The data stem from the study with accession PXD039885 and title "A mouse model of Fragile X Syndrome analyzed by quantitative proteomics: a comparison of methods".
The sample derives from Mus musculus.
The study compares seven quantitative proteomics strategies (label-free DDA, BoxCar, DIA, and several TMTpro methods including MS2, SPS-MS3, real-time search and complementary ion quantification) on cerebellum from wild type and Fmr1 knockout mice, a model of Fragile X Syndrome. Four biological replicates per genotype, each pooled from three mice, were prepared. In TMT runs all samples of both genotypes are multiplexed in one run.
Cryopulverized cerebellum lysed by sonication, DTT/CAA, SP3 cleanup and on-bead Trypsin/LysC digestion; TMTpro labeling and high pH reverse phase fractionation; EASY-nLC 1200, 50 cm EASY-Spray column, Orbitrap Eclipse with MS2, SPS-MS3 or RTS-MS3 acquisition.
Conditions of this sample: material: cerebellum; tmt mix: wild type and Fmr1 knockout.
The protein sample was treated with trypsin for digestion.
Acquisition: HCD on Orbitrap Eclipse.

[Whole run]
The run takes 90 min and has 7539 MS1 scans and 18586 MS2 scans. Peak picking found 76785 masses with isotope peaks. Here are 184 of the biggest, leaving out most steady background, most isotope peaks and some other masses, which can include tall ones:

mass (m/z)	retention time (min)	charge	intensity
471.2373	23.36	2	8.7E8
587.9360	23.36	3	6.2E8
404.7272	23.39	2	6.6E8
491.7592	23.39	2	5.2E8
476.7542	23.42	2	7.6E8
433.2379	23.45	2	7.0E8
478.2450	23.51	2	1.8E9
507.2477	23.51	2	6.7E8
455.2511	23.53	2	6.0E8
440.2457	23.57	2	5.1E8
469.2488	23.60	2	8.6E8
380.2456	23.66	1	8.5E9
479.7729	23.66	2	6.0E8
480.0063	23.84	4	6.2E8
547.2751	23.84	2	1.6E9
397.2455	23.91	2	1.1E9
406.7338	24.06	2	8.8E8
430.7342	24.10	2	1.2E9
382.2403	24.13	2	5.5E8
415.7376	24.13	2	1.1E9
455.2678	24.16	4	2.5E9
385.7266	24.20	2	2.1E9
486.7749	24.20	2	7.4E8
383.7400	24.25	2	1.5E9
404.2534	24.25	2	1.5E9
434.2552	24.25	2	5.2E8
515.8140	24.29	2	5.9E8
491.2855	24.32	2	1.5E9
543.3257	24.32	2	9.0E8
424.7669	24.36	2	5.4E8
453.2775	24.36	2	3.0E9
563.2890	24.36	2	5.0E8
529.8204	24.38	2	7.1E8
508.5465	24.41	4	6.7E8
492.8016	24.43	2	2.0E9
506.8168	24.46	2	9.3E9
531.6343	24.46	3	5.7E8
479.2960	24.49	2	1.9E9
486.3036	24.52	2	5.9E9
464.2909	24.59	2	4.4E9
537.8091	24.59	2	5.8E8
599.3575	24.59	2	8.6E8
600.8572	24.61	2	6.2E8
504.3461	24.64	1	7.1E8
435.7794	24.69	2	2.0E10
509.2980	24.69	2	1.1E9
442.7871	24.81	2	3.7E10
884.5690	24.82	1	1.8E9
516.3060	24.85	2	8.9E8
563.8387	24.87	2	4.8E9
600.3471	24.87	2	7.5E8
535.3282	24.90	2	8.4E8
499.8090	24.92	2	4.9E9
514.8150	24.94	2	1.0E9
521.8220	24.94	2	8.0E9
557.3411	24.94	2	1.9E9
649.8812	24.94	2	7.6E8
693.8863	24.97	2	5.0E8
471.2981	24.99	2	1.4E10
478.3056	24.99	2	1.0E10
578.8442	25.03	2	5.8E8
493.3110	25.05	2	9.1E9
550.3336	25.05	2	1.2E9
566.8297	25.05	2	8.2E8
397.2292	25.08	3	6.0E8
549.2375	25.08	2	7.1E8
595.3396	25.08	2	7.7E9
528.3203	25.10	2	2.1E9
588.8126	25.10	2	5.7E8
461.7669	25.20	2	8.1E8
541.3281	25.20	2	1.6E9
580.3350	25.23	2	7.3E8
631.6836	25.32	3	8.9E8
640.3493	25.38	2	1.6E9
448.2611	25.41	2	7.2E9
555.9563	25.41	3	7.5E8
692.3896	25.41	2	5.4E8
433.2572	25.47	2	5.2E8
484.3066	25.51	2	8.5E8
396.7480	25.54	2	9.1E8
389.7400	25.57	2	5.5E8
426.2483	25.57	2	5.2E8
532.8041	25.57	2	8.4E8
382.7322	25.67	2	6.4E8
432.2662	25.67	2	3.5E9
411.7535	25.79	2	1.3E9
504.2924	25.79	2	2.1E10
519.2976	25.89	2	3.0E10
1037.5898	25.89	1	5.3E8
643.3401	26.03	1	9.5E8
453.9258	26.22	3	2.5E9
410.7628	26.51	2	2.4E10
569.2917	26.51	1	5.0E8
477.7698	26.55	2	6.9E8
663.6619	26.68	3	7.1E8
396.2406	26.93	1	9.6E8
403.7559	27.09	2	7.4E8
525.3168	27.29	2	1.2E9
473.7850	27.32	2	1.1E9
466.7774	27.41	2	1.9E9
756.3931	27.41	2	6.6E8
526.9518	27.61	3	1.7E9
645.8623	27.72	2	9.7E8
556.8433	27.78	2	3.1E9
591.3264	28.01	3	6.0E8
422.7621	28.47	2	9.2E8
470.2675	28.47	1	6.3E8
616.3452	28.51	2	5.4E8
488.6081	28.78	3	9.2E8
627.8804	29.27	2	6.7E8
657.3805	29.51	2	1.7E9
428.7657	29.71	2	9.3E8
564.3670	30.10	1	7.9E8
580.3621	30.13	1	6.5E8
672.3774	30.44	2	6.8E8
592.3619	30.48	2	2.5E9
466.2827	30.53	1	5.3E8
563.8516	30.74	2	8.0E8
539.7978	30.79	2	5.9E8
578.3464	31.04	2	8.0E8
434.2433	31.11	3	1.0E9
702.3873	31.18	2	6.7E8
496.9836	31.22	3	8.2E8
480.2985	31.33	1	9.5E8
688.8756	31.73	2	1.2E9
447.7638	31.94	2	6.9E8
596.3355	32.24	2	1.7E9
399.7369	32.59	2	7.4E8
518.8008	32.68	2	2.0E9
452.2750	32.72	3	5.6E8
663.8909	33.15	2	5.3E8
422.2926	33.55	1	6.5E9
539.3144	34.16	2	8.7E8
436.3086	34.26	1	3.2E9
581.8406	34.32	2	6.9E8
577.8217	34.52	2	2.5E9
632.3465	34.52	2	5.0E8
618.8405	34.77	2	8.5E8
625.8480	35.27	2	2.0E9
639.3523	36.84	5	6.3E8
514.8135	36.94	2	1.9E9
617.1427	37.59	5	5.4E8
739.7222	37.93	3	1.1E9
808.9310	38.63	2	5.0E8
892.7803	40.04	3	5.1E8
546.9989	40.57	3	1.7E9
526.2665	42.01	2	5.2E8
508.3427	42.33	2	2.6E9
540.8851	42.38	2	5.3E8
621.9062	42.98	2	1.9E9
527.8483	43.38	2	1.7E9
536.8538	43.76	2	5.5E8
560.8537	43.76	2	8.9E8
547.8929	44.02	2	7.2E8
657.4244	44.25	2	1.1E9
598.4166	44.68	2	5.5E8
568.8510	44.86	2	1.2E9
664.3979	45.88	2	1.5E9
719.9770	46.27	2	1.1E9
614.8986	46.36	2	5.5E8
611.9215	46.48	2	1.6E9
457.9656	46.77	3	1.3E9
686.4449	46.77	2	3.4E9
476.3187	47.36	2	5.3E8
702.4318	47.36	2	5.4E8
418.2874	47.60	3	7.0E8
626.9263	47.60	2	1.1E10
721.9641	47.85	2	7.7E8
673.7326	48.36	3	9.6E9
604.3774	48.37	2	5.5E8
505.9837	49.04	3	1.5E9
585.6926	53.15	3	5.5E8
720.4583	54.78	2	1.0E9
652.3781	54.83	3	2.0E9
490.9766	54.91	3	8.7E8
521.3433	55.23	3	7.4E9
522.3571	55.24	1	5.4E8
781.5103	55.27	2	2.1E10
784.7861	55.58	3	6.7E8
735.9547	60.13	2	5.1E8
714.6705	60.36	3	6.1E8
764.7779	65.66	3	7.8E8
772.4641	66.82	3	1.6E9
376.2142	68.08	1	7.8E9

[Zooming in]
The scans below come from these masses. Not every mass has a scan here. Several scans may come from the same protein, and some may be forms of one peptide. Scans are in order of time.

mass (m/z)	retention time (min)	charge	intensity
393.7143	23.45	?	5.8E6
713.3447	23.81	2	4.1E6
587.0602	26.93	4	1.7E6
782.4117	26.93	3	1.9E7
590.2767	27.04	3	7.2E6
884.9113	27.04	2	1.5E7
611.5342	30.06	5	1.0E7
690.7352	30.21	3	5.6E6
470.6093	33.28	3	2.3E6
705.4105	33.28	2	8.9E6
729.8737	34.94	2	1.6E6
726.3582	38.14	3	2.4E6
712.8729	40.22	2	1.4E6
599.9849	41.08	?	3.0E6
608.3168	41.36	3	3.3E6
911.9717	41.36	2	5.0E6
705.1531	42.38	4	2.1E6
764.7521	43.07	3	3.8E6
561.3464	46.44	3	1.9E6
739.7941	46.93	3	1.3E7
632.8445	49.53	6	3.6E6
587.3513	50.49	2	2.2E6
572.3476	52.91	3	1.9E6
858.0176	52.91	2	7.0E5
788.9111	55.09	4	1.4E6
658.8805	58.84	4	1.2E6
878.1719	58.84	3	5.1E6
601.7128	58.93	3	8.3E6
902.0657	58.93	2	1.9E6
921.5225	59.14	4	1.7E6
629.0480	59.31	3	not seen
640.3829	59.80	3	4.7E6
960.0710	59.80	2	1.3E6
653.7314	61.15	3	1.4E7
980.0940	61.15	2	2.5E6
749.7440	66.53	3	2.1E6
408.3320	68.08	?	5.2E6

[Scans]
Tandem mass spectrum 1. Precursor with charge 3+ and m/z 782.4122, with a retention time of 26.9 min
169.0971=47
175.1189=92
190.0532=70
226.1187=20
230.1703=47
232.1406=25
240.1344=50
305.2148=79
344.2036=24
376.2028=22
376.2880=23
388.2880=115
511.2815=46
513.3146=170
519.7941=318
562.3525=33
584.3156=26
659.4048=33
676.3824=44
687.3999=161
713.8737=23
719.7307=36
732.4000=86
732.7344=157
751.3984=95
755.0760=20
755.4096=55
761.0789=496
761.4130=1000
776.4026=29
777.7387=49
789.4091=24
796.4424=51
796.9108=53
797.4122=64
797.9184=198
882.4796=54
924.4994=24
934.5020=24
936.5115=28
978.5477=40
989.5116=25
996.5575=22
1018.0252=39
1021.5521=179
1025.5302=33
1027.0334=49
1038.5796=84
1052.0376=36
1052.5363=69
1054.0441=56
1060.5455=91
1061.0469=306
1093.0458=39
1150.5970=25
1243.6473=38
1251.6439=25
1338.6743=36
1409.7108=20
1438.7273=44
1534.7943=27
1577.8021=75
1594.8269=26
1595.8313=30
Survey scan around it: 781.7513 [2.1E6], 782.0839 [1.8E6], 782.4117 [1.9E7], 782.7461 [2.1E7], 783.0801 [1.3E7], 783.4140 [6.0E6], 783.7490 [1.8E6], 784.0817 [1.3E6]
Candidate: [Acetyl]-M[Oxidation]EK[TMTpro]PAASTEPQGSRPALGR
Estimated confidence: 90%
Peak annotations: 761.4130 (precursor-CH4SO^3 13C); 761.0789 (precursor-CH4SO^3); 519.7941 (y10^2); 797.9184 (y16^2); 1021.5521 (y10-NH3); 513.3146 (y5); 687.3999 (b3-CH4SO); 751.3984 (b3); 175.1189 (y1); 1038.5796 (y10); 305.2148 (intact tag); 1577.8021 (y16-NH3); 190.0532 (b1); 796.4424 (y8-NH3); 240.1344 (int(PAA)); 511.2815 (y10-NH3^2); 676.3824 (y17^3); 1243.6473 (b9-CH4SO); 1338.6743 (y13-NH3); 659.4048 (int(EK[TMTpro]P)); 1595.8313 (y16 13C); 776.4026 (precursor-H2O^3); 584.3156 (y11^2); 1594.8269 (y16); 1150.5970 (y11-NH3); 232.1406 (y2); 1251.6439 (y12-NH3); 924.4994 (y9-NH3); 789.4091 (y16-NH3^2); 713.8737 (y14^2); 376.2028 (b3^2); 1409.7108 (y14-NH3)

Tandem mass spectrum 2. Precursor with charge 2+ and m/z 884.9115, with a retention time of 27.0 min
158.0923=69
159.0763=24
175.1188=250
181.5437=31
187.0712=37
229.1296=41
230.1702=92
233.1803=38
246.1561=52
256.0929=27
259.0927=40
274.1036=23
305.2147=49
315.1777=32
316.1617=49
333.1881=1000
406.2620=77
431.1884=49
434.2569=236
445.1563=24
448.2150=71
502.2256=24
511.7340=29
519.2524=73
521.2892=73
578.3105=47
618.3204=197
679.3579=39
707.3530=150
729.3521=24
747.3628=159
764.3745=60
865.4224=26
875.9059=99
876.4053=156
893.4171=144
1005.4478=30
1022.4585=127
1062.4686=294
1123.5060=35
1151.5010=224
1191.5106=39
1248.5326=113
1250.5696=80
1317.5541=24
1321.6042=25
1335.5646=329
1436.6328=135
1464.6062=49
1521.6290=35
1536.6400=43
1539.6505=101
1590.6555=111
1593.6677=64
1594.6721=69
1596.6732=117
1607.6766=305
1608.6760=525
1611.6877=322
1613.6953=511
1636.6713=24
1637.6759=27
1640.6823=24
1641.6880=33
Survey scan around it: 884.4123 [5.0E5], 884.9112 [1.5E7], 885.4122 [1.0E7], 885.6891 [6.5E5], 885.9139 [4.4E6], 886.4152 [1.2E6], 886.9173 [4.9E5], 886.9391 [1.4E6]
Candidate: [TMTpro]-ESGEGEEEVADSAR
Estimated confidence: 99%
Peak annotations: 333.1881 (y3); 1335.5646 (y13); 1062.4686 (y10); 175.1188 (y1); 434.2569 (b1); 1151.5010 (b8); 618.3204 (y6); 747.3628 (y7); 876.4053 (y8); 707.3530 (b4); 893.4171 (b6); 1436.6328 (b11); 1022.4585 (b7); 1248.5326 (y12); 875.9059 (precursor-H2O^2); 1250.5696 (b9); 406.2620 (a1); 521.2892 (b2); 519.2524 (y5); 448.2150 (y4); 158.0923 (y1-NH3); 764.3745 (b5); 246.1561 (y2); 305.2147 (intact tag); 431.1884 (y4-NH3); 316.1617 (y3-NH3); 578.3105 (b3); 229.1296 (y2-NH3); 259.0927 (int(EE)); 1191.5106 (y11); 679.3579 (a4); 187.0712 (int(GE)); 1123.5060 (a8); 315.1777 (y3-H2O); 1005.4478 (y9); 256.0929 (int(SGE-H2O)); 865.4224 (a6); 1321.6042 (b10); 445.1563 (int(EGEE)); 729.3521 (y7-H2O); 502.2256 (y5-NH3); 1317.5541 (y13-H2O); 159.0763 (int(SA)); 274.1036 (int(SGE))

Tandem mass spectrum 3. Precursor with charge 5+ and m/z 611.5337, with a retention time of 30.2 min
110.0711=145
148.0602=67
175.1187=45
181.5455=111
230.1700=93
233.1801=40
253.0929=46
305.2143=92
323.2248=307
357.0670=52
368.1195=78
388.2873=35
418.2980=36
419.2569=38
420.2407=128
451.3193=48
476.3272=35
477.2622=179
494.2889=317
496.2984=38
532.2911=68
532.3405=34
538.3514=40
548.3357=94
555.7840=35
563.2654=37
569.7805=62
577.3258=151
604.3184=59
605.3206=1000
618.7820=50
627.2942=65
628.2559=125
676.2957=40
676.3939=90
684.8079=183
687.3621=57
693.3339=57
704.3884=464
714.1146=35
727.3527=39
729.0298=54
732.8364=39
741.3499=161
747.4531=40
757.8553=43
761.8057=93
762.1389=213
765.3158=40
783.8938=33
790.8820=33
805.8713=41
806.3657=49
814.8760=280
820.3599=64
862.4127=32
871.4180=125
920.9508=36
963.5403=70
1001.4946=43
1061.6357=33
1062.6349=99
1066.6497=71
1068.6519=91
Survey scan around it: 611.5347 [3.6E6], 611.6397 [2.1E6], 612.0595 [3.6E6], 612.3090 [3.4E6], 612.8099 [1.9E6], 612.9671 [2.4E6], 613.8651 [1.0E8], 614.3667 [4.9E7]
Candidate: unidentified

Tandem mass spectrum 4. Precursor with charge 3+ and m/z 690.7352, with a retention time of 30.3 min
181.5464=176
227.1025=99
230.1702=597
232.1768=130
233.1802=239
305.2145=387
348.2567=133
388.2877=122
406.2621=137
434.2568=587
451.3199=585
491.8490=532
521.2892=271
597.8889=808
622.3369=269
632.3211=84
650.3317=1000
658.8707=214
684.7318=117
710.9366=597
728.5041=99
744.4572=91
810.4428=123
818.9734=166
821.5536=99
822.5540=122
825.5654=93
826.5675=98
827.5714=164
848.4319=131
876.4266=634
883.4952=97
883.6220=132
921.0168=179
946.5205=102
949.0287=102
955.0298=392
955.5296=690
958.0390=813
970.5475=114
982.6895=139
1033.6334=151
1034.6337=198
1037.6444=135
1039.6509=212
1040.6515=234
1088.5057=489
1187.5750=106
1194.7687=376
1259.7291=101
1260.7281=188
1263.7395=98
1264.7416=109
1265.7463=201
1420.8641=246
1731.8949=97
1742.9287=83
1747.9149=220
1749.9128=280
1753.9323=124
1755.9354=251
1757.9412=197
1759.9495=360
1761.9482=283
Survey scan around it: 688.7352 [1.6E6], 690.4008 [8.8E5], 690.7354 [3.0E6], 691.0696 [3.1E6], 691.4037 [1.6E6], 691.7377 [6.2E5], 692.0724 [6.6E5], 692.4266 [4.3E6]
Candidate: [TMTpro]-ESEPEPDVK[TMTpro]K[TMTpro]
Estimated confidence: 99%
Peak annotations: 650.3317 (b3); 597.8889 (y5^2); 876.4266 (b5); 710.9366 (y7^2); 434.2568 (b1); 451.3199 (y1); 491.8490 (y3^2); 1088.5057 (b7); 305.2145 (intact tag); 1194.7687 (y5); 521.2892 (b2); 622.3369 (a3); 1420.8641 (y7); 818.9734 (y9^2); 982.6895 (y3); 406.2621 (a1); 883.6220 (y2); 848.4319 (a5); 810.4428 (b9^2); 684.7318 (precursor-H2O^3); 970.5475 (int(PEPDVK[TMTpro])); 1187.5750 (b8); 227.1025 (int(EP)); 744.4572 (int(PDVK[TMTpro])); 632.3211 (b3-H2O)

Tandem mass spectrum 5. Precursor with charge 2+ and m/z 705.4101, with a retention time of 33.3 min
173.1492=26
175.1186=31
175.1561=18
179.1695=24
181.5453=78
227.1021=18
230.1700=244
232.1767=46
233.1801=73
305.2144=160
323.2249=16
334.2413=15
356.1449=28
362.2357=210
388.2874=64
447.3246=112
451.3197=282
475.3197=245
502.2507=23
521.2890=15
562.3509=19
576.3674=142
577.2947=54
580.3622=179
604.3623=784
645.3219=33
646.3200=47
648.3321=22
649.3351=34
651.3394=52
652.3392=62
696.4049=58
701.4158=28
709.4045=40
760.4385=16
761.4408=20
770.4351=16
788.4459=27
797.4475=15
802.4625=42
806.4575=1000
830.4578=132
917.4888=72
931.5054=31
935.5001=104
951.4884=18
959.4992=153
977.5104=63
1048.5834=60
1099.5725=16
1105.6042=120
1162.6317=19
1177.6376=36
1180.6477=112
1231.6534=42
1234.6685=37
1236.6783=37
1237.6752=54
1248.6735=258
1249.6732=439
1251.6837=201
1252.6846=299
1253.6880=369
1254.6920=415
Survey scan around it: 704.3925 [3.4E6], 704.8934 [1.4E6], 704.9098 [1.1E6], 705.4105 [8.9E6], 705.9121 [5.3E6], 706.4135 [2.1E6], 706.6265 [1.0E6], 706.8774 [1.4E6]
Candidate: [TMTpro]-GLEPEEK[TMTpro]
Estimated confidence: 99%
Peak annotations: 806.4575 (y4); 604.3623 (b3); 451.3197 (y1); 475.3197 (b2); 362.2357 (b1); 580.3622 (y2); 305.2144 (intact tag); 959.4992 (b6); 576.3674 (a3); 830.4578 (b5); 447.3246 (a2); 935.5001 (y5); 917.4888 (y5-H2O); 1048.5834 (y6); 696.4049 (precursor-H2O^2); 802.4625 (a5); 709.4045 (y3); 931.5054 (a6); 701.4158 (b4); 356.1449 (int(EPE)); 788.4459 (y4-H2O); 562.3509 (y2-H2O); 227.1021 (int(EP)); 334.2413 (a1)

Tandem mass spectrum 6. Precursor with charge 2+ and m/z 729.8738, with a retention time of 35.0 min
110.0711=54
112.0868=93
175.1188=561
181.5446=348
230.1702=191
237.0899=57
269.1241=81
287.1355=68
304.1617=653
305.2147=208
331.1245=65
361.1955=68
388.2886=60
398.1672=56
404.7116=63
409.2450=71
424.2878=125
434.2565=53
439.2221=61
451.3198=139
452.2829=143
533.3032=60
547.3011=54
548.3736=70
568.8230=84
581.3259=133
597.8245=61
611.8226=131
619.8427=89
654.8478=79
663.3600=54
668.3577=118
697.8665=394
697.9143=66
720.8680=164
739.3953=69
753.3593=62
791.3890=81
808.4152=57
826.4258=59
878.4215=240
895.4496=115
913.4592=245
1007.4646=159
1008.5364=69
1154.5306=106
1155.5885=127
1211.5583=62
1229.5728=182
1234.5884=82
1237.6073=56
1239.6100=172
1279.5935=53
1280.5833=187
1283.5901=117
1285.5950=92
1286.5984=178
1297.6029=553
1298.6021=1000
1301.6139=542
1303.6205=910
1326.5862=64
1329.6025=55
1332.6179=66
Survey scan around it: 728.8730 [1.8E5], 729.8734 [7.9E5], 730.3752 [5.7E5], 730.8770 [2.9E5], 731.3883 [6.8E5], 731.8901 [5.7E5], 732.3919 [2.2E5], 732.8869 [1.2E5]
Candidate: [TMTpro]-FESASSIEER
Estimated confidence: 99%
Peak annotations: 304.1617 (y2); 175.1188 (y1); 913.4592 (b6); 878.4215 (y8); 305.2147 (intact tag); 720.8680 (precursor-H2O^2); 1007.4646 (y9); 452.2829 (b1); 581.3259 (b2); 1155.5885 (b8); 424.2878 (a1); 668.3577 (b3); 895.4496 (b6-H2O); 112.0868 (imm. R-NH3); 791.3890 (y7); 1008.5364 (b7-H2O); 739.3953 (b4); 287.1355 (y2-NH3); 826.4258 (b5); 808.4152 (b5-H2O)

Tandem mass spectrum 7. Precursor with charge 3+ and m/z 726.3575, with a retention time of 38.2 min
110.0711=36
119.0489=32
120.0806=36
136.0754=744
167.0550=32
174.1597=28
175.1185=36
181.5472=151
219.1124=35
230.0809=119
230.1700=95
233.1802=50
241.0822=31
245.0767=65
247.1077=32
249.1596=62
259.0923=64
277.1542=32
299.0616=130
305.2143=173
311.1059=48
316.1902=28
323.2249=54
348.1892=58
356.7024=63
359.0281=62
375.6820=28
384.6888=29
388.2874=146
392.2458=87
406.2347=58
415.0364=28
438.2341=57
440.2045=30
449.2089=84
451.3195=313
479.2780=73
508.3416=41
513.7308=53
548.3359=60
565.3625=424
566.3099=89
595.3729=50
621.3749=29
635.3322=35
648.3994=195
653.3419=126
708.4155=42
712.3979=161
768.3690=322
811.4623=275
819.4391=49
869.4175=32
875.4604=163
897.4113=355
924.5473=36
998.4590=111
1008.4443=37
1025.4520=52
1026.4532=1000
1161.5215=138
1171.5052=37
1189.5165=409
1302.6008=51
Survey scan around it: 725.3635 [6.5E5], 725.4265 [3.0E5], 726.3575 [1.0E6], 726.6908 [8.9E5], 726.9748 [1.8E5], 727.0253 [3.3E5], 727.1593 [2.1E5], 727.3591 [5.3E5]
Candidate: [TMTpro]-SSSSDEEYIYM[Oxidation]NK[TMTpro]
Estimated confidence: 99%
Peak annotations: 1026.4532 (b7); 136.0754 (imm. Y); 565.3625 (y2); 1189.5165 (b8); 897.4113 (b6); 768.3690 (b5); 451.3195 (y1); 811.4623 (y4-CH4SO); 648.3994 (y3-CH4SO); 305.2143 (intact tag); 875.4604 (y4); 712.3979 (y3); 1161.5215 (a8); 653.3419 (b4); 998.4590 (a7); 566.3099 (b3); 392.2458 (b1); 479.2780 (b2); 245.0767 (int(DE)); 259.0923 (int(EE)); 356.7024 (y3^2); 249.1596 (int(YI-CO)); 548.3359 (y2-NH3); 406.2347 (y4-CH4SO^2); 348.1892 (y3-NH3^2); 438.2341 (y4^2); 1302.6008 (b9); 311.1059 (int(YM[Oxidation])); 1171.5052 (b8-H2O); 1008.4443 (b7-H2O); 924.5473 (y5-CH4SO); 635.3322 (b4-H2O); 277.1542 (int(YI)); 869.4175 (a6); 241.0822 (int(EE-H2O))

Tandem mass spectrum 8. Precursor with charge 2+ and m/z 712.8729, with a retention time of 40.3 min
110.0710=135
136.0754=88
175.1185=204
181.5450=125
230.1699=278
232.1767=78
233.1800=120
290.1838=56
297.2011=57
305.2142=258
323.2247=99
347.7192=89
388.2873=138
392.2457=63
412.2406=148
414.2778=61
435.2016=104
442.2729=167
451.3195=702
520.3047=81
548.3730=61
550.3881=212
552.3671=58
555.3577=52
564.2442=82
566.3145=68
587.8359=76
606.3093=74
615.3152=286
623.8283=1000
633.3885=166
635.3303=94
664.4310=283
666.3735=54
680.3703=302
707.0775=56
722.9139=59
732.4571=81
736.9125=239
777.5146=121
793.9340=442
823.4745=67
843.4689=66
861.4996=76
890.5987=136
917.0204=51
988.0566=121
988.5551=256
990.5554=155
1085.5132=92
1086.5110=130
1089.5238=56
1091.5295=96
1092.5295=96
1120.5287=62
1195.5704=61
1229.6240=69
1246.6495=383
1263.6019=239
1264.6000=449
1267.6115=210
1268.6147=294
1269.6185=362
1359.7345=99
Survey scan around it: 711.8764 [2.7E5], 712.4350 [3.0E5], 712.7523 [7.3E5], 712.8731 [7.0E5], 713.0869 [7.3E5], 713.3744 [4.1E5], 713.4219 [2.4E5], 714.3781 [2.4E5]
Candidate: [TMTpro]-SQLVEEMER
Estimated confidence: 90%
Peak annotations: 305.2142 (intact tag); 175.1185 (y1); 633.3885 (b3); 435.2016 (y3); 564.2442 (y4); 520.3047 (b2); 732.4571 (b4); 861.4996 (b5); 392.2457 (b1)

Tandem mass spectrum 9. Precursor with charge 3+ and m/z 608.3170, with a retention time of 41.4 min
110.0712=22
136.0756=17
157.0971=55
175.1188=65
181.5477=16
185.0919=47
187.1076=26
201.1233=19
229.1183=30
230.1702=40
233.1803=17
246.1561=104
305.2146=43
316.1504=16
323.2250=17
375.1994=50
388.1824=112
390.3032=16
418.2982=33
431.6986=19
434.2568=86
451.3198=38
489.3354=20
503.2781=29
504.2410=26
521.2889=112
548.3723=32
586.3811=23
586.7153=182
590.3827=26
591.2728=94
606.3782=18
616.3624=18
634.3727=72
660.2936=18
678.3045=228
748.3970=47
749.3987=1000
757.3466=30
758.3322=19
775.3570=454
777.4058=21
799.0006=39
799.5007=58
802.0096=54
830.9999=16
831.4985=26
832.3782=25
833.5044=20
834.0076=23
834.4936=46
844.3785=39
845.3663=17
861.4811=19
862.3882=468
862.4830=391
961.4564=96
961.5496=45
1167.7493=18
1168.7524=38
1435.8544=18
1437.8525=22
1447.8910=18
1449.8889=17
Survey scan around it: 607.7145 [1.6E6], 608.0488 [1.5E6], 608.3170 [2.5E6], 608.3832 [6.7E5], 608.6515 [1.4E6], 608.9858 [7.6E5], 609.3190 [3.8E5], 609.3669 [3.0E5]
Candidate: [TMTpro]-ESLDLVSPSSEEAR
Estimated confidence: 99%
Peak annotations: 749.3987 (b4); 862.3882 (y8); 775.3570 (y7); 862.4830 (b5); 678.3045 (y6); 521.2889 (b2); 388.1824 (y7^2); 246.1561 (y2); 961.4564 (y9); 591.2728 (y5); 434.2568 (b1); 634.3727 (b3); 175.1188 (y1); 157.0971 (int(SP-CO)); 375.1994 (y3); 185.0919 (int(SP)); 834.4936 (a5); 961.5496 (b6); 305.2146 (intact tag); 844.3785 (y8-H2O); 229.1183 (int(LD)); 757.3466 (y7-H2O); 503.2781 (b2-H2O); 504.2410 (y4); 187.1076 (int(VS)); 758.3322 (y7-NH3); 201.1233 (int(SL)); 431.6986 (y8^2); 606.3782 (a3); 660.2936 (y6-H2O); 616.3624 (b3-H2O); 845.3663 (y8-NH3); 316.1504 (int(SLD))

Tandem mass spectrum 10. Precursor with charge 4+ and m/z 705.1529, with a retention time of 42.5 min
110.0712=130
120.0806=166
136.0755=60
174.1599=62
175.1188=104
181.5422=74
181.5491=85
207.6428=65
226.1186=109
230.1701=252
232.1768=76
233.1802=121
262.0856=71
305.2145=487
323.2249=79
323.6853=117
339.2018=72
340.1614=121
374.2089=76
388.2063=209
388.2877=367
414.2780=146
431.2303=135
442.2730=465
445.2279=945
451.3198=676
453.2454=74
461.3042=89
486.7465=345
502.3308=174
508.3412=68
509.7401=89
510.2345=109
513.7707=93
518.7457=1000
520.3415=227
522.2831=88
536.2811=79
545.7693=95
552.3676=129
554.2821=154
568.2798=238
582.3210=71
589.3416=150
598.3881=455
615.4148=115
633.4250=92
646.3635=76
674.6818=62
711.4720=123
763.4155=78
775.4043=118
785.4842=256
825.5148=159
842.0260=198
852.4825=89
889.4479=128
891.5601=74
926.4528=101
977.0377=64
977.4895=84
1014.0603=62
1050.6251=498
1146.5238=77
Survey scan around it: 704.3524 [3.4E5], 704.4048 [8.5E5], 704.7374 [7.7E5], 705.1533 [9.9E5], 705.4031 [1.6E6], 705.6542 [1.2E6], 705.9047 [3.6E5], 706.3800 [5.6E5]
Candidate: [TMTpro]-HFGENM[Oxidation]VISK[TMTpro]PQNLFK[TMTpro]
Estimated confidence: 99%
Peak annotations: 518.7457 (b6^2); 445.2279 (b5^2); 451.3198 (y1); 1050.6251 (y6); 305.2145 (intact tag); 442.2730 (b1); 598.3881 (y2); 785.4842 (y8^2); 568.2798 (b7^2); 520.3415 (int(SK[TMTpro])); 388.2063 (b4^2); 842.0260 (y9^2); 502.3308 (int(SK[TMTpro]-H2O)); 120.0806 (imm. F); 825.5148 (y4); 589.3416 (b2); 414.2780 (a1); 110.0712 (imm. H); 889.4479 (b5); 711.4720 (y3); 340.1614 (int(PQN)); 775.4043 (b4); 323.6853 (b3^2); 615.4148 (int(ISK[TMTpro]-H2O)); 510.2345 (b6-NH3^2); 226.1186 (int(PQ)); 633.4250 (int(ISK[TMTpro])); 509.7401 (b6-H2O^2); 646.3635 (b3); 453.2454 (int(PQNL)); 891.5601 (y10^2); 262.0856 (int(NM[Oxidation]))

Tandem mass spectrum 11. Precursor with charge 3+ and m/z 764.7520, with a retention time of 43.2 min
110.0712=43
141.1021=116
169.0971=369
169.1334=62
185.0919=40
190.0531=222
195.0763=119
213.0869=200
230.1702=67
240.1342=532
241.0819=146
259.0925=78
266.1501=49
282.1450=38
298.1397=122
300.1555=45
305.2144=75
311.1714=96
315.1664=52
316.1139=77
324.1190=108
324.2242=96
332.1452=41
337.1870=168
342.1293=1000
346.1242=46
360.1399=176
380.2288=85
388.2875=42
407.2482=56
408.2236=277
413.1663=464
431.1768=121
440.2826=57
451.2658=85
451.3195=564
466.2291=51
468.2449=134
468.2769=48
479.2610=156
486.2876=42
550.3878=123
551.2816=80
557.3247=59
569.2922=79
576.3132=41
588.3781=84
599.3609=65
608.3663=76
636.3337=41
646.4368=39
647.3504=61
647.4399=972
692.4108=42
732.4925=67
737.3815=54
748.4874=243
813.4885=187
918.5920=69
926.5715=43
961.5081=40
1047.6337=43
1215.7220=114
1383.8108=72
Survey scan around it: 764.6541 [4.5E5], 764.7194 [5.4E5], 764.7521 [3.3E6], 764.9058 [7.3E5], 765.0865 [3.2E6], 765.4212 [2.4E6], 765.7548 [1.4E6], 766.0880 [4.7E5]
Candidate: unidentified

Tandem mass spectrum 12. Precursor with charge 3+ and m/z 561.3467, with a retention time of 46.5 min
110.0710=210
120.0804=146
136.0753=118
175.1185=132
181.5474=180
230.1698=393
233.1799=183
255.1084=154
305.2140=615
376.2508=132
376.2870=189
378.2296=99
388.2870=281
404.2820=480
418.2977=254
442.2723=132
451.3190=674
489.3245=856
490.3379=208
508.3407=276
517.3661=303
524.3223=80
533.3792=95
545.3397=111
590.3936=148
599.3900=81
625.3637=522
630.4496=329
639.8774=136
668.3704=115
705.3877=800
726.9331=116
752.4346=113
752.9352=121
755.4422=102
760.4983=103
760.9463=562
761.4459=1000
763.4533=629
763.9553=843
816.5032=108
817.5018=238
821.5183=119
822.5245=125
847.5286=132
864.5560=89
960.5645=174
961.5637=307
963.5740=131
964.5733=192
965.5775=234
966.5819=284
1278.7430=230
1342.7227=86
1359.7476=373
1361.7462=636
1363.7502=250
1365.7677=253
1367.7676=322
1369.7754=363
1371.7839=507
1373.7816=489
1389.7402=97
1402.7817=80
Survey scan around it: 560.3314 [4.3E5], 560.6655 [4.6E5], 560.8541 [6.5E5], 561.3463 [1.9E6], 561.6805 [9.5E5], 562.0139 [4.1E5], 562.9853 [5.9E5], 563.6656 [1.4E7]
Candidate: [TMTpro]-VWDISGLRK[TMTpro]
Estimated confidence: 99%
Peak annotations: 489.3245 (y6^2); 705.3877 (b3); 451.3190 (y1); 305.2140 (intact tag); 404.2820 (b1); 1278.7430 (y8); 376.2870 (a1); 590.3936 (y2-NH3); 639.8774 (y8^2); 847.5286 (y5-NH3); 760.4983 (y4-NH3); 864.5560 (y5)

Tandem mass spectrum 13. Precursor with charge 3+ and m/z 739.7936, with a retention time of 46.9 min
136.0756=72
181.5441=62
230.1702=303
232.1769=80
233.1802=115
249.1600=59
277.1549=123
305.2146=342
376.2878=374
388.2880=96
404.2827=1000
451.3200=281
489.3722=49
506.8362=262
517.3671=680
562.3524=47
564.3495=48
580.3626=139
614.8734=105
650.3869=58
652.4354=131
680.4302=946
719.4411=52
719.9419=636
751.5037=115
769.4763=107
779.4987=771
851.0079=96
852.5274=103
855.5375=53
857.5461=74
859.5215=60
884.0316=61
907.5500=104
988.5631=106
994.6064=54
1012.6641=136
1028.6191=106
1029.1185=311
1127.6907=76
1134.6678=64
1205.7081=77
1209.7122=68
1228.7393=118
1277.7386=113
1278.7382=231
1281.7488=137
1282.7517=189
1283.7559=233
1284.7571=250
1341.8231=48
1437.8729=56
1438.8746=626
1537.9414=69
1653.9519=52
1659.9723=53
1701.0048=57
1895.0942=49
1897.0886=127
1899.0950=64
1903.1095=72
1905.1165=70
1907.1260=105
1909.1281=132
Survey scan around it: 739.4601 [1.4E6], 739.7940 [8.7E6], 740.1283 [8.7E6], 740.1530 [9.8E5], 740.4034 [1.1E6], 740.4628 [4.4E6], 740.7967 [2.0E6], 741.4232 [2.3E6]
Candidate: [TMTpro]-VIYVPLTDK[TMTpro]EK[TMTpro]
Estimated confidence: 99%
Peak annotations: 404.2827 (b1); 680.4302 (b3); 779.4987 (b4); 517.3671 (b2); 719.9419 (y7^2); 1438.8746 (y7); 376.2878 (a1); 305.2146 (intact tag); 451.3200 (y1); 506.8362 (y3^2); 580.3626 (y2); 1012.6641 (y3); 652.4354 (a3); 277.1549 (int(IY)); 1228.7393 (y5); 751.5037 (a4); 769.4763 (y8^2); 988.5631 (int(PLTDK[TMTpro]E)); 614.8734 (y5^2); 907.5500 (y10^2); 851.0079 (y9^2); 1205.7081 (b8); 1127.6907 (y4); 136.0756 (imm. Y); 1537.9414 (y8); 884.0316 (b10^2); 859.5215 (int(PLTDK[TMTpro])); 249.1600 (int(IY-CO)); 1701.0048 (y9); 489.3722 (a2); 564.3495 (y4^2); 1341.8231 (y6); 562.3524 (y2-H2O)

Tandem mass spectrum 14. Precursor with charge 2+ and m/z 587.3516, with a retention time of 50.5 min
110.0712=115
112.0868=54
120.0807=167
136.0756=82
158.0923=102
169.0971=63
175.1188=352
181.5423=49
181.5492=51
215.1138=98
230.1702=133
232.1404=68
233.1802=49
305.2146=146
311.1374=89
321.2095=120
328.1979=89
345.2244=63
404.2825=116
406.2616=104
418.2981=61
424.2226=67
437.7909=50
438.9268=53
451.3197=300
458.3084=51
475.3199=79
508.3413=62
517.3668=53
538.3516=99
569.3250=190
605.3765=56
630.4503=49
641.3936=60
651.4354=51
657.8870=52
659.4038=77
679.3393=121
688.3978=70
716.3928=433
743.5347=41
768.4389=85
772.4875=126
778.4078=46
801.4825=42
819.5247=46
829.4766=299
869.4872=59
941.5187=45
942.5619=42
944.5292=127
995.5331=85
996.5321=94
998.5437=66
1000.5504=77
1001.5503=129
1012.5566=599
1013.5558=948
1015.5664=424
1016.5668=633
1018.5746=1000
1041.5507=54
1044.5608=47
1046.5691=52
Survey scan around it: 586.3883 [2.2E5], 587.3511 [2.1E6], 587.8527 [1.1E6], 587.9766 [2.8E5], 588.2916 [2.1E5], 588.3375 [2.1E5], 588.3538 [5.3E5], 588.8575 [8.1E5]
Candidate: [TMTpro]-TYFLLGR
Estimated confidence: 99%
Peak annotations: 716.3928 (b3); 175.1188 (y1); 829.4766 (b4); 569.3250 (b2); 120.0807 (imm. F); 305.2146 (intact tag); 406.2616 (b1); 158.0923 (y1-NH3); 215.1138 (y2-NH3); 328.1979 (y3-NH3); 768.4389 (y6); 136.0756 (imm. Y); 688.3978 (a3); 232.1404 (y2); 424.2226 (int(YFL)); 345.2244 (y3); 605.3765 (y5); 112.0868 (imm. R-NH3); 458.3084 (y4); 801.4825 (a4); 942.5619 (b5)

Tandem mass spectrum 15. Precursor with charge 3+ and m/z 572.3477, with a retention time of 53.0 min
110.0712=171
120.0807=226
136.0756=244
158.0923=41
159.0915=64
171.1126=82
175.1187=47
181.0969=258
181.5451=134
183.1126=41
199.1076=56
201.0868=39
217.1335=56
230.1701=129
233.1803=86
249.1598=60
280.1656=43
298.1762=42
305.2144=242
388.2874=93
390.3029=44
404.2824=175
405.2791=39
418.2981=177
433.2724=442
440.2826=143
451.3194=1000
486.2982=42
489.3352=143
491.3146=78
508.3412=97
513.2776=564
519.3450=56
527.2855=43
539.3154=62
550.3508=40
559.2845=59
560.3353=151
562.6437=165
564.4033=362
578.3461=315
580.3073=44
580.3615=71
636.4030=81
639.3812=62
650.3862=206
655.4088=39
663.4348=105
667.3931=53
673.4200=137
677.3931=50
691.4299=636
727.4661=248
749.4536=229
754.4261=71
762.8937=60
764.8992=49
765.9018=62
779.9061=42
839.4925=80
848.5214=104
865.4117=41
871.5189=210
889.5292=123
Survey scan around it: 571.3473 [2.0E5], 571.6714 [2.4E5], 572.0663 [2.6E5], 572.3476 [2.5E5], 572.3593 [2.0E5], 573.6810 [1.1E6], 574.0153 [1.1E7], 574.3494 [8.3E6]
Candidate: [TMTpro]-LTMVVLSSEK[TMTpro]
Estimated confidence: 99%
Peak annotations: 451.3194 (y1); 305.2144 (intact tag); 749.4536 (b4); 650.3862 (b3); 418.2981 (b1); 848.5214 (b5); 754.4261 (y4); 580.3615 (y2); 519.3450 (b2); 667.3931 (y3); 390.3029 (a1)
Probable co-eluting peptide: [TMTpro]-VSSLPTVYLK[TMTpro] (3+), giving 491.3146 (b2); 564.4033 (y2); 578.3461 (b3); 691.4299 (b4); 727.4661 (y3); 889.5292 (b6)

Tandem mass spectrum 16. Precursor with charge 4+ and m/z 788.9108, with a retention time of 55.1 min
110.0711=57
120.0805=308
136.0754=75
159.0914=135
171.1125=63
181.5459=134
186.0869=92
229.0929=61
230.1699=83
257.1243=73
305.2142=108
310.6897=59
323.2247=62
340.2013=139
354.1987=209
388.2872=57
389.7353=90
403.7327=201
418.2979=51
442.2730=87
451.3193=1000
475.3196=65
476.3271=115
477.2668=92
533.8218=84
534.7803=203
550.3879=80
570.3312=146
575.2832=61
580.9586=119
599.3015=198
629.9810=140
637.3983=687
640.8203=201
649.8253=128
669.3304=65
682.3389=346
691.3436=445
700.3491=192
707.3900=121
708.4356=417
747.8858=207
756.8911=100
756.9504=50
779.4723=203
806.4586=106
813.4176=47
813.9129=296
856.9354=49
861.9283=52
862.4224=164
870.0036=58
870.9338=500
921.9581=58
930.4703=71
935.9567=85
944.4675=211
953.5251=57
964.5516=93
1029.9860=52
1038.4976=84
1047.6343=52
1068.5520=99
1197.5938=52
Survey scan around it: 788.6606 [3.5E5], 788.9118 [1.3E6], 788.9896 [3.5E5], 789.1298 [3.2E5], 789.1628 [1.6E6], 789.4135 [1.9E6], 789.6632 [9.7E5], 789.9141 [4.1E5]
Candidate: [TMTpro]-HQHVFDETTLNNFMGLGQAAWK[TMTpro]
Estimated confidence: 99%
Peak annotations: 451.3193 (y1); 637.3983 (y2); 870.9338 (b12^2); 691.3436 (b9-H2O^2); 708.4356 (y3); 120.0805 (imm. F); 813.9129 (b11^2); 944.4675 (b13^2); 354.1987 (b3^2); 747.8858 (b10-H2O^2); 534.7803 (b6^2); 779.4723 (y4); 640.8203 (b8-H2O^2); 403.7327 (b4^2); 599.3015 (b7^2); 700.3491 (b9^2); 862.4224 (b12-NH3^2); 570.3312 (b2); 629.9810 (b13^3); 159.0914 (imm. W); 649.8253 (b8^2); 707.3900 (b3); 580.9586 (b12^3); 305.2142 (intact tag); 806.4586 (b4); 756.8911 (b10^2); 1068.5520 (b6); 964.5516 (y6); 477.2668 (b5^2); 186.0869 (int(GQ)); 442.2730 (b1); 935.9567 (b13-NH3^2); 1038.4976 (b15^2); 257.1243 (int(GQA)); 171.1125 (int(GL)); 229.0929 (int(NN)); 310.6897 (y2-NH3^2); 953.5251 (b5); 110.0711 (imm. H); 861.9283 (b12-H2O^2); 1029.9860 (b15-NH3^2); 1197.5938 (b7)

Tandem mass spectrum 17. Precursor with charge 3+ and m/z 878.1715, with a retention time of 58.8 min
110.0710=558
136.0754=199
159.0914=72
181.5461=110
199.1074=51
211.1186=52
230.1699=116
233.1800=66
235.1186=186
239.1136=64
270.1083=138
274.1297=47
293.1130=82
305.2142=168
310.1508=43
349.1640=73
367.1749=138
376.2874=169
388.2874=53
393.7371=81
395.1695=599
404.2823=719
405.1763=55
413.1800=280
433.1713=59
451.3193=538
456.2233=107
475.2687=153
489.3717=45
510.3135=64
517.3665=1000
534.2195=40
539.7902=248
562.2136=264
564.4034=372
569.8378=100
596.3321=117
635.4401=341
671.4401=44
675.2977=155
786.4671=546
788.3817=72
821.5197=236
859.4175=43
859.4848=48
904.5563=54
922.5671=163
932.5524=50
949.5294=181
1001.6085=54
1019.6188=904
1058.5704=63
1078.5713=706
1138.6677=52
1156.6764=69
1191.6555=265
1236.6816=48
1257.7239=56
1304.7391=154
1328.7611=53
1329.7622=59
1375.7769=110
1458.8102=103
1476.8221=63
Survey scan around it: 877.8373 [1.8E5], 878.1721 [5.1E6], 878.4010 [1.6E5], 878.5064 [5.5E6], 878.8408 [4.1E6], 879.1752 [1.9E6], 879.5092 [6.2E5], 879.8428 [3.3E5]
Candidate: [TMTpro]-VLPGDYEILATHPTWALK[TMTpro]
Estimated confidence: 99%
Peak annotations: 517.3665 (b2); 1019.6188 (y6); 404.2823 (b1); 1078.5713 (b7); 110.0710 (imm. H); 786.4671 (b5); 451.3193 (y1); 564.4034 (y2); 635.4401 (y3); 1191.6555 (b8); 562.2136 (int(PGDYE)); 821.5197 (y4); 136.0754 (imm. Y); 235.1186 (int(HP)); 949.5294 (b6); 376.2874 (a1); 305.2142 (intact tag); 922.5671 (y5); 675.2977 (int(PGDYEI)); 1304.7391 (b9); 270.1083 (int(PGD)); 1375.7769 (b10); 456.2233 (int(PTWA)); 1458.8102 (b11-H2O); 569.8378 (y7-H2O^2); 293.1130 (int(YE)); 159.0914 (imm. W); 1156.6764 (y7); 239.1136 (int(TH)); 510.3135 (y6^2); 1058.5704 (y16^2); 1476.8221 (b11); 1329.7622 (y9 13C); 433.1713 (int(PGDY)); 1257.7239 (y8); 1001.6085 (y6-H2O); 904.5563 (y5-H2O); 1328.7611 (y9); 1138.6677 (y7-H2O); 211.1186 (int(TH-CO)); 199.1074 (int(PT)); 489.3717 (a2); 671.4401 (b4); 310.1508 (int(ATH))

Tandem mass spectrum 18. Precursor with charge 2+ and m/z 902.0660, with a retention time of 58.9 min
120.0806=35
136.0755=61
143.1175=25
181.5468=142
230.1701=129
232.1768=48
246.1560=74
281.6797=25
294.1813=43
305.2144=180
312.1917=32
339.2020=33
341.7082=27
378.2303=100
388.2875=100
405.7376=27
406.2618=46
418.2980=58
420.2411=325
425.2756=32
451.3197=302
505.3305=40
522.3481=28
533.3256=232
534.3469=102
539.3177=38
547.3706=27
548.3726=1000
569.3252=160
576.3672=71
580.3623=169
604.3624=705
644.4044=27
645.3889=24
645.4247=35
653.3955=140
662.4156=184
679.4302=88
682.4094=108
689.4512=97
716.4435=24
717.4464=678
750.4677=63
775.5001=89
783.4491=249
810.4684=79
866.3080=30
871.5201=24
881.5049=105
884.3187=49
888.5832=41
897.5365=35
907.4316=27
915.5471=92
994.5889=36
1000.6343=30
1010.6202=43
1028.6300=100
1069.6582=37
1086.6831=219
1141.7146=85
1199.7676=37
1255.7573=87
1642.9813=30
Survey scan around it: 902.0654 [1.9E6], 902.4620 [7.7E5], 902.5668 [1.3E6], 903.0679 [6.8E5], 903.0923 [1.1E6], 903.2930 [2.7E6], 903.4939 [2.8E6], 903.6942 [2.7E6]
Candidate: [TMTpro]-DLALPTLLNPK[TMTpro]
Estimated confidence: 99%
Peak annotations: 548.3726 (y2); 604.3624 (b3); 717.4464 (b4); 420.2411 (b1); 451.3197 (y1); 533.3256 (b2); 1086.6831 (y7); 662.4156 (y3); 305.2144 (intact tag); 1028.6300 (b7); 689.4512 (a4); 915.5471 (b6); 775.5001 (y4); 1255.7573 (b9); 1141.7146 (b8); 576.3672 (a3); 294.1813 (int(LPT-H2O)); 1010.6202 (b7-H2O); 888.5832 (y5); 505.3305 (a2); 539.3177 (int(PTLLN)); 1069.6582 (y7-NH3); 1199.7676 (y8); 897.5365 (b6-H2O); 425.2756 (int(LPTL)); 312.1917 (int(LPT)); 1000.6343 (a7); 644.4044 (y3-H2O); 645.3889 (y3-NH3)

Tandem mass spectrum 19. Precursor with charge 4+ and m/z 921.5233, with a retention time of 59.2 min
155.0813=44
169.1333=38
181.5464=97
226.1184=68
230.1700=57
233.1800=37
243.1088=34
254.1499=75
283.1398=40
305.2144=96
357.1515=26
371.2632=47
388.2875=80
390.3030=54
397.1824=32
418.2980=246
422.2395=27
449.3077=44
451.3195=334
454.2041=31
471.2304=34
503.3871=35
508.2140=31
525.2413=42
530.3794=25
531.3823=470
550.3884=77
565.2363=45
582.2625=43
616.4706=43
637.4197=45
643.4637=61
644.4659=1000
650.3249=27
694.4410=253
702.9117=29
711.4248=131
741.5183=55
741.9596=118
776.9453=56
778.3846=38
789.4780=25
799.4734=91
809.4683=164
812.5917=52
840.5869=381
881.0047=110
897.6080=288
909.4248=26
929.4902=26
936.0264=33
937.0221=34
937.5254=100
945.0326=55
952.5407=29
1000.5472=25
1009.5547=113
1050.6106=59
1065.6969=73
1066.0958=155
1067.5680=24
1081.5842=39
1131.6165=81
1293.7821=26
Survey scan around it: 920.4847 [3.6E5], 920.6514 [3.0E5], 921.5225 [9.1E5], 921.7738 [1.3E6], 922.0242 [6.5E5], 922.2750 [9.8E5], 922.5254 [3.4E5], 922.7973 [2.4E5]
Candidate: [TMTpro]-LILPVGPAGGNQMLEQYDK[TMTpro]LQDGSVK[TMTpro]
Estimated confidence: 99%
Peak annotations: 644.4659 (b3); 531.3823 (b2); 840.5869 (b5); 451.3195 (y1); 897.6080 (b6); 694.4410 (y4); 418.2980 (b1); 809.4683 (y5); 1066.0958 (y13^2); 741.9596 (y8^2); 1009.5547 (y12^2); 881.0047 (y10^2); 937.5254 (y6); 305.2144 (intact tag); 799.4734 (y9^2); 1131.6165 (y14^2); 550.3884 (y2); 254.1499 (int(PVG)); 1065.6969 (b8); 226.1184 (int(GPA)); 1050.6106 (y7); 945.0326 (y11^2); 741.5183 (b4); 390.3030 (a1); 812.5917 (a5); 637.4197 (y3); 155.0813 (int(GP)); 616.4706 (a3); 525.2413 (int(PAGGNQ)); 283.1398 (int(GPAG)); 503.3871 (a2); 243.1088 (int(NQ)); 936.0264 (y11-H2O^2); 397.1824 (int(PAGGN)); 422.2395 (int(PVGPA)); 357.1515 (int(GGNQ)); 929.4902 (y20^3); 1293.7821 (b11); 789.4780 (int(DK[TMTpro]LQ)); 1000.5472 (y12-H2O^2)

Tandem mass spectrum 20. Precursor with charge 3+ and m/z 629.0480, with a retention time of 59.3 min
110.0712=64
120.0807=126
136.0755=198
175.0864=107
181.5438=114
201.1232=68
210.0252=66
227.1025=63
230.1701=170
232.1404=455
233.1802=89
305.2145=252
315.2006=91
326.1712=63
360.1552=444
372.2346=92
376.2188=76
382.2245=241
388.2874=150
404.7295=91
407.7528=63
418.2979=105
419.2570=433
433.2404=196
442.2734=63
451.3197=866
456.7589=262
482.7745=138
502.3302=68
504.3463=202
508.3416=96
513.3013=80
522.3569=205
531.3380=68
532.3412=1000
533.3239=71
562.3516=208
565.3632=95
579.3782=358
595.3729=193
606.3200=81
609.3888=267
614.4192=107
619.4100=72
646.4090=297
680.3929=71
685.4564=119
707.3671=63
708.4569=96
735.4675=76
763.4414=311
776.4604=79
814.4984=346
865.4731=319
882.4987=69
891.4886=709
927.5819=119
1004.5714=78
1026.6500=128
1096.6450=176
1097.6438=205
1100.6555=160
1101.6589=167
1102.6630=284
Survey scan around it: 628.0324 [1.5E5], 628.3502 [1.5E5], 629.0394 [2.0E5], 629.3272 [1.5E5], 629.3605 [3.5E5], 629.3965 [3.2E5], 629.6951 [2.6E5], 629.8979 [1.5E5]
Candidate: [TMTpro]-LDLPALYSVSAK[TMTpro]
Estimated confidence: 99%
Peak annotations: 451.3197 (y1); 814.4984 (b5); 646.4090 (b3); 609.3888 (y3); 305.2145 (intact tag); 522.3569 (y2); 504.3463 (y2-H2O); 136.0755 (imm. Y); 927.5819 (b6); 418.2979 (b1); 708.4569 (y4); 533.3239 (b2); 326.1712 (int(DLP))

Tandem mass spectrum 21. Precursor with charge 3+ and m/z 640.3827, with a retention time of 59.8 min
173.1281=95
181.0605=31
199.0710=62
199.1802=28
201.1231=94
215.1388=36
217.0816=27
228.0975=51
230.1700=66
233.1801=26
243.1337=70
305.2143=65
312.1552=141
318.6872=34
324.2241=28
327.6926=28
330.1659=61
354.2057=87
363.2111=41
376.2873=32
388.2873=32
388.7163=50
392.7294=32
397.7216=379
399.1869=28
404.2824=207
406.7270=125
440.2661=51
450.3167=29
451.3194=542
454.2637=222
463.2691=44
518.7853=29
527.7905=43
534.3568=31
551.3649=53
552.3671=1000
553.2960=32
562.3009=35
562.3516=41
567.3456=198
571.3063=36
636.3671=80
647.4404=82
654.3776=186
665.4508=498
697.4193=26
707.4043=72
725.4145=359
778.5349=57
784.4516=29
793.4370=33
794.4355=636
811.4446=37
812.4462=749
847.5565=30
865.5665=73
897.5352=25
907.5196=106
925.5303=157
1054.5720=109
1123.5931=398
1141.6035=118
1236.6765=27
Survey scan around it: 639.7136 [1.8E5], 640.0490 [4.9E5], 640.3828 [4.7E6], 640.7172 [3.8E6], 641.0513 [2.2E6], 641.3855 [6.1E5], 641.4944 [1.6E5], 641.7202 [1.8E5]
Candidate: [TMTpro]-VYSASLESLLTK[TMTpro]
Estimated confidence: 99%
Peak annotations: 552.3671 (y2); 812.4462 (b5); 794.4355 (b5-H2O); 451.3194 (y1); 665.4508 (y3); 1123.5931 (b8-H2O); 725.4145 (b4); 404.2824 (b1); 567.3456 (b2); 654.3776 (b3); 925.5303 (b6); 312.1552 (int(SLE-H2O)); 1141.6035 (b8); 1054.5720 (b7); 907.5196 (b6-H2O); 173.1281 (int(SL-CO)); 201.1231 (int(SL)); 647.4404 (y3-H2O); 636.3671 (b3-H2O); 865.5665 (y5); 707.4043 (b4-H2O); 243.1337 (int(LE)); 305.2143 (intact tag); 199.0710 (int(ES-H2O)); 330.1659 (int(SLE)); 778.5349 (y4); 215.1388 (int(LT)); 376.2873 (a1); 534.3568 (y2-H2O); 847.5565 (y5-H2O); 784.4516 (a5); 324.2241 (y3-H2O^2); 217.0816 (int(ES)); 1236.6765 (b9-H2O); 697.4193 (a4); 897.5352 (a6)

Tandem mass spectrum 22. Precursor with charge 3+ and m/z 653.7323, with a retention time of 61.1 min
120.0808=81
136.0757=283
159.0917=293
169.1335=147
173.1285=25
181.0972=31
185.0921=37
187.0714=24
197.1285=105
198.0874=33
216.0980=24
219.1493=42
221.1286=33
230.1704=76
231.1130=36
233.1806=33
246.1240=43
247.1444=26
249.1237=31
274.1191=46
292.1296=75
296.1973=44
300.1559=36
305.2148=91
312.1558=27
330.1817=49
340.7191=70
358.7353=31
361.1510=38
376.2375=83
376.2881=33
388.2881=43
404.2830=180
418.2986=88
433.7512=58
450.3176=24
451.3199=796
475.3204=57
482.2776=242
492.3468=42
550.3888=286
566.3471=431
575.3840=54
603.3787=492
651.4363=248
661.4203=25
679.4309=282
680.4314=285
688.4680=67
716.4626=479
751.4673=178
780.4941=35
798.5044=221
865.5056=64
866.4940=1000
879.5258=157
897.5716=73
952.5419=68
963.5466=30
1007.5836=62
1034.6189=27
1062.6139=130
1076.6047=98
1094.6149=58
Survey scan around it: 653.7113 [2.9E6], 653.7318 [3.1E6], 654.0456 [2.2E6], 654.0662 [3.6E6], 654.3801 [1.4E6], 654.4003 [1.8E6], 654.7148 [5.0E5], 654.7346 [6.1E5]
Candidate: [TMTpro]-VYLADPVVFTVK[TMTpro]
Estimated confidence: 99%
Peak annotations: 866.4940 (b5); 451.3199 (y1); 550.3888 (y2); 680.4314 (b3); 136.0757 (imm. Y); 651.4363 (y3); 798.5044 (y4); 404.2830 (b1); 751.4673 (b4); 169.1335 (int(PV-CO)); 1062.6139 (b7); 197.1285 (int(PV)); 305.2148 (intact tag); 120.0808 (imm. F); 897.5716 (y5); 296.1973 (int(PVV)); 219.1493 (int(VF-CO)); 231.1130 (int(FT-H2O)); 300.1559 (int(LAD)); 780.4941 (y4-H2O); 221.1286 (int(FT-CO)); 376.2881 (a1); 249.1237 (int(FT)); 963.5466 (b6); 1034.6189 (a7); 312.1558 (int(DPV)); 247.1444 (int(VF)); 187.0714 (int(AD))

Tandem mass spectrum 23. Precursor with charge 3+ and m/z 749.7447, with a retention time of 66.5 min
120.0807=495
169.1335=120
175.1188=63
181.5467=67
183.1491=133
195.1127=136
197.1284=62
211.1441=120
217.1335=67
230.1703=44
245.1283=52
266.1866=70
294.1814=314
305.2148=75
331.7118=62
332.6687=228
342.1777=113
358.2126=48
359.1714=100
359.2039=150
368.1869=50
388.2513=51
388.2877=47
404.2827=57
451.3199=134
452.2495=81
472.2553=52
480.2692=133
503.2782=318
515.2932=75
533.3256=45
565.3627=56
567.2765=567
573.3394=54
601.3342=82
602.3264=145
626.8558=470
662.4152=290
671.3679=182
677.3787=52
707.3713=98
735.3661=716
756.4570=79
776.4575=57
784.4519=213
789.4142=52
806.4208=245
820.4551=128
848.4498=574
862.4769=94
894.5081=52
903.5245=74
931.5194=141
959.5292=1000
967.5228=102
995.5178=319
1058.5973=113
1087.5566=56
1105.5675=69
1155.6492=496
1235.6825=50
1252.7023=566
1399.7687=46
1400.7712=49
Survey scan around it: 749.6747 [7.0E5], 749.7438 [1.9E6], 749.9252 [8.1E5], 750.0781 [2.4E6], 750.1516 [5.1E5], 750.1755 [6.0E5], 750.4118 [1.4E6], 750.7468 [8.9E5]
Candidate: [TMTpro]-M[Oxidation]DPALFPPVPLFSGVPSR
Estimated confidence: 99%
Peak annotations: 959.5292 (y9); 735.3661 (b4); 848.4498 (b5); 567.2765 (b2); 1252.7023 (y12); 1155.6492 (y11); 120.0807 (imm. F); 626.8558 (y12^2); 995.5178 (b6); 503.2782 (b2-CH4SO); 294.1814 (int(PPV)); 784.4519 (b5-CH4SO); 671.3679 (b4-CH4SO); 359.2039 (y3); 602.3264 (y6); 931.5194 (b6-CH4SO); 195.1127 (int(PP)); 183.1491 (int(PL-CO)); 480.2692 (y9^2); 820.4551 (a5); 169.1335 (int(PV-CO)); 211.1441 (int(PL)); 342.1777 (y3-NH3); 1058.5973 (y10); 967.5228 (a6); 707.3713 (a4); 862.4769 (y8); 601.3342 (int(PLFSGV)); 452.2495 (b1); 305.2148 (intact tag); 515.2932 (y5); 217.1335 (int(FP-CO)); 175.1188 (y1); 197.1284 (int(PV)); 245.1283 (int(FP)); 1235.6825 (y12-NH3); 1400.7712 (y13 13C); 358.2126 (int(LFP)); 1399.7687 (y13)

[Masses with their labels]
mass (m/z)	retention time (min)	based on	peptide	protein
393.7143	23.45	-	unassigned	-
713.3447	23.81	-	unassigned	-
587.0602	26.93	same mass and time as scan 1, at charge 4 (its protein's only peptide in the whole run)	[Acetyl]-M[Oxidation]EK[TMTpro]PAASTEPQGSRPALGR	Stard10 (rests on one peptide)
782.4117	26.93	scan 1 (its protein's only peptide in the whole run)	[Acetyl]-M[Oxidation]EK[TMTpro]PAASTEPQGSRPALGR	Stard10 (rests on one peptide)
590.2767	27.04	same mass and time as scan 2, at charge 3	[TMTpro]-ESGEGEEEVADSAR	Lrrc47
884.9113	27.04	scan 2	[TMTpro]-ESGEGEEEVADSAR	Lrrc47
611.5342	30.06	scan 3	unassigned	-
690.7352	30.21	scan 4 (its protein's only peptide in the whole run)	[TMTpro]-ESEPEPDVK[TMTpro]K[TMTpro]	Akap10 (rests on one peptide)
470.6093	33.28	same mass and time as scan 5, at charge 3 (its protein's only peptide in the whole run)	[TMTpro]-GLEPEEK[TMTpro]	Iap (rests on one peptide)
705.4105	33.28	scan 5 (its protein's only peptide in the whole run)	[TMTpro]-GLEPEEK[TMTpro]	Iap (rests on one peptide)
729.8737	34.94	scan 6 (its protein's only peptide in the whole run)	[TMTpro]-FESASSIEER	Cwf19l2 (rests on one peptide)
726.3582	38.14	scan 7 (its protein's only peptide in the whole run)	[TMTpro]-SSSSDEEYIYM[Oxidation]NK[TMTpro]	Afap1l2 (rests on one peptide)
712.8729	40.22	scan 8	[TMTpro]-SQLVEEMER	Atad2b
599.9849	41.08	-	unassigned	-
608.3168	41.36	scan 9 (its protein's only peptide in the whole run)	[TMTpro]-ESLDLVSPSSEEAR	Plch2 (rests on one peptide)
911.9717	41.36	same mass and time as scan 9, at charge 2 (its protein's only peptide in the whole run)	[TMTpro]-ESLDLVSPSSEEAR	Plch2 (rests on one peptide)
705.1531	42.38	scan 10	[TMTpro]-HFGENM[Oxidation]VISK[TMTpro]PQNLFK[TMTpro]	Mybbp1a
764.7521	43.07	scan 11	unassigned	-
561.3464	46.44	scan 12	[TMTpro]-VWDISGLRK[TMTpro]	Copa
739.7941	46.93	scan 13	[TMTpro]-VIYVPLTDK[TMTpro]EK[TMTpro]	Pcmt1
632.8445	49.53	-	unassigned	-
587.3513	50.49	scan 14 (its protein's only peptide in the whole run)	[TMTpro]-TYFLLGR	Adcy8 (rests on one peptide)
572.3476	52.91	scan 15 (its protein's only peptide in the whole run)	[TMTpro]-LTMVVLSSEK[TMTpro]	Thoc2 (rests on one peptide)
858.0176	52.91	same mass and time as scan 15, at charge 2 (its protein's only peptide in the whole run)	[TMTpro]-LTMVVLSSEK[TMTpro]	Thoc2 (rests on one peptide)
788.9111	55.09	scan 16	[TMTpro]-HQHVFDETTLNNFMGLGQAAWK[TMTpro]	Fah
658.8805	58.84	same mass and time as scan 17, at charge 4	[TMTpro]-VLPGDYEILATHPTWALK[TMTpro]	Nomo1
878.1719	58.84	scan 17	[TMTpro]-VLPGDYEILATHPTWALK[TMTpro]	Nomo1
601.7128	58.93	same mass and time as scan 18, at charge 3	[TMTpro]-DLALPTLLNPK[TMTpro]	Mogs
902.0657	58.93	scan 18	[TMTpro]-DLALPTLLNPK[TMTpro]	Mogs
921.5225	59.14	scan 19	[TMTpro]-LILPVGPAGGNQMLEQYDK[TMTpro]LQDGSVK[TMTpro]	Pcmt1
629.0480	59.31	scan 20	[TMTpro]-LDLPALYSVSAK[TMTpro]	Atad2b
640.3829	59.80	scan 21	[TMTpro]-VYSASLESLLTK[TMTpro]	Mybbp1a
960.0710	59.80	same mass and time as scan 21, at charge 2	[TMTpro]-VYSASLESLLTK[TMTpro]	Mybbp1a
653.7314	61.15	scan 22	[TMTpro]-VYLADPVVFTVK[TMTpro]	Adgrl3
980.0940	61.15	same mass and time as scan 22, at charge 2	[TMTpro]-VYLADPVVFTVK[TMTpro]	Adgrl3
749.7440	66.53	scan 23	[TMTpro]-M[Oxidation]DPALFPPVPLFSGVPSR	Mogs
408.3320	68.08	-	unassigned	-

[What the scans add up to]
- Scans 8 and 20: 2 peptides of ATPase family, AAA domain containing 2B (Atad2b, E9Q166). These scans cover residues 801-812 and 1443-1451 of its 1460 residues.
- Scans 10 and 21: 2 peptides of Myb-binding protein 1A (Mybbp1a, Q7TPV4). These scans cover residues 330-345 and 972-983 of its 1344 residues.
- Scans 13 and 19: 2 peptides of Protein-L-isoaspartate(D-aspartate) O-methyltransferase (Pcmt1, P23506). These scans cover residues 179-204 and 211-221 of its 227 residues.
- Scans 18 and 23: 2 peptides of Mannosyl-oligosaccharide glucosidase (Mogs, Q80UM7). These scans cover residues 421-438 and 563-573 of its 834 residues.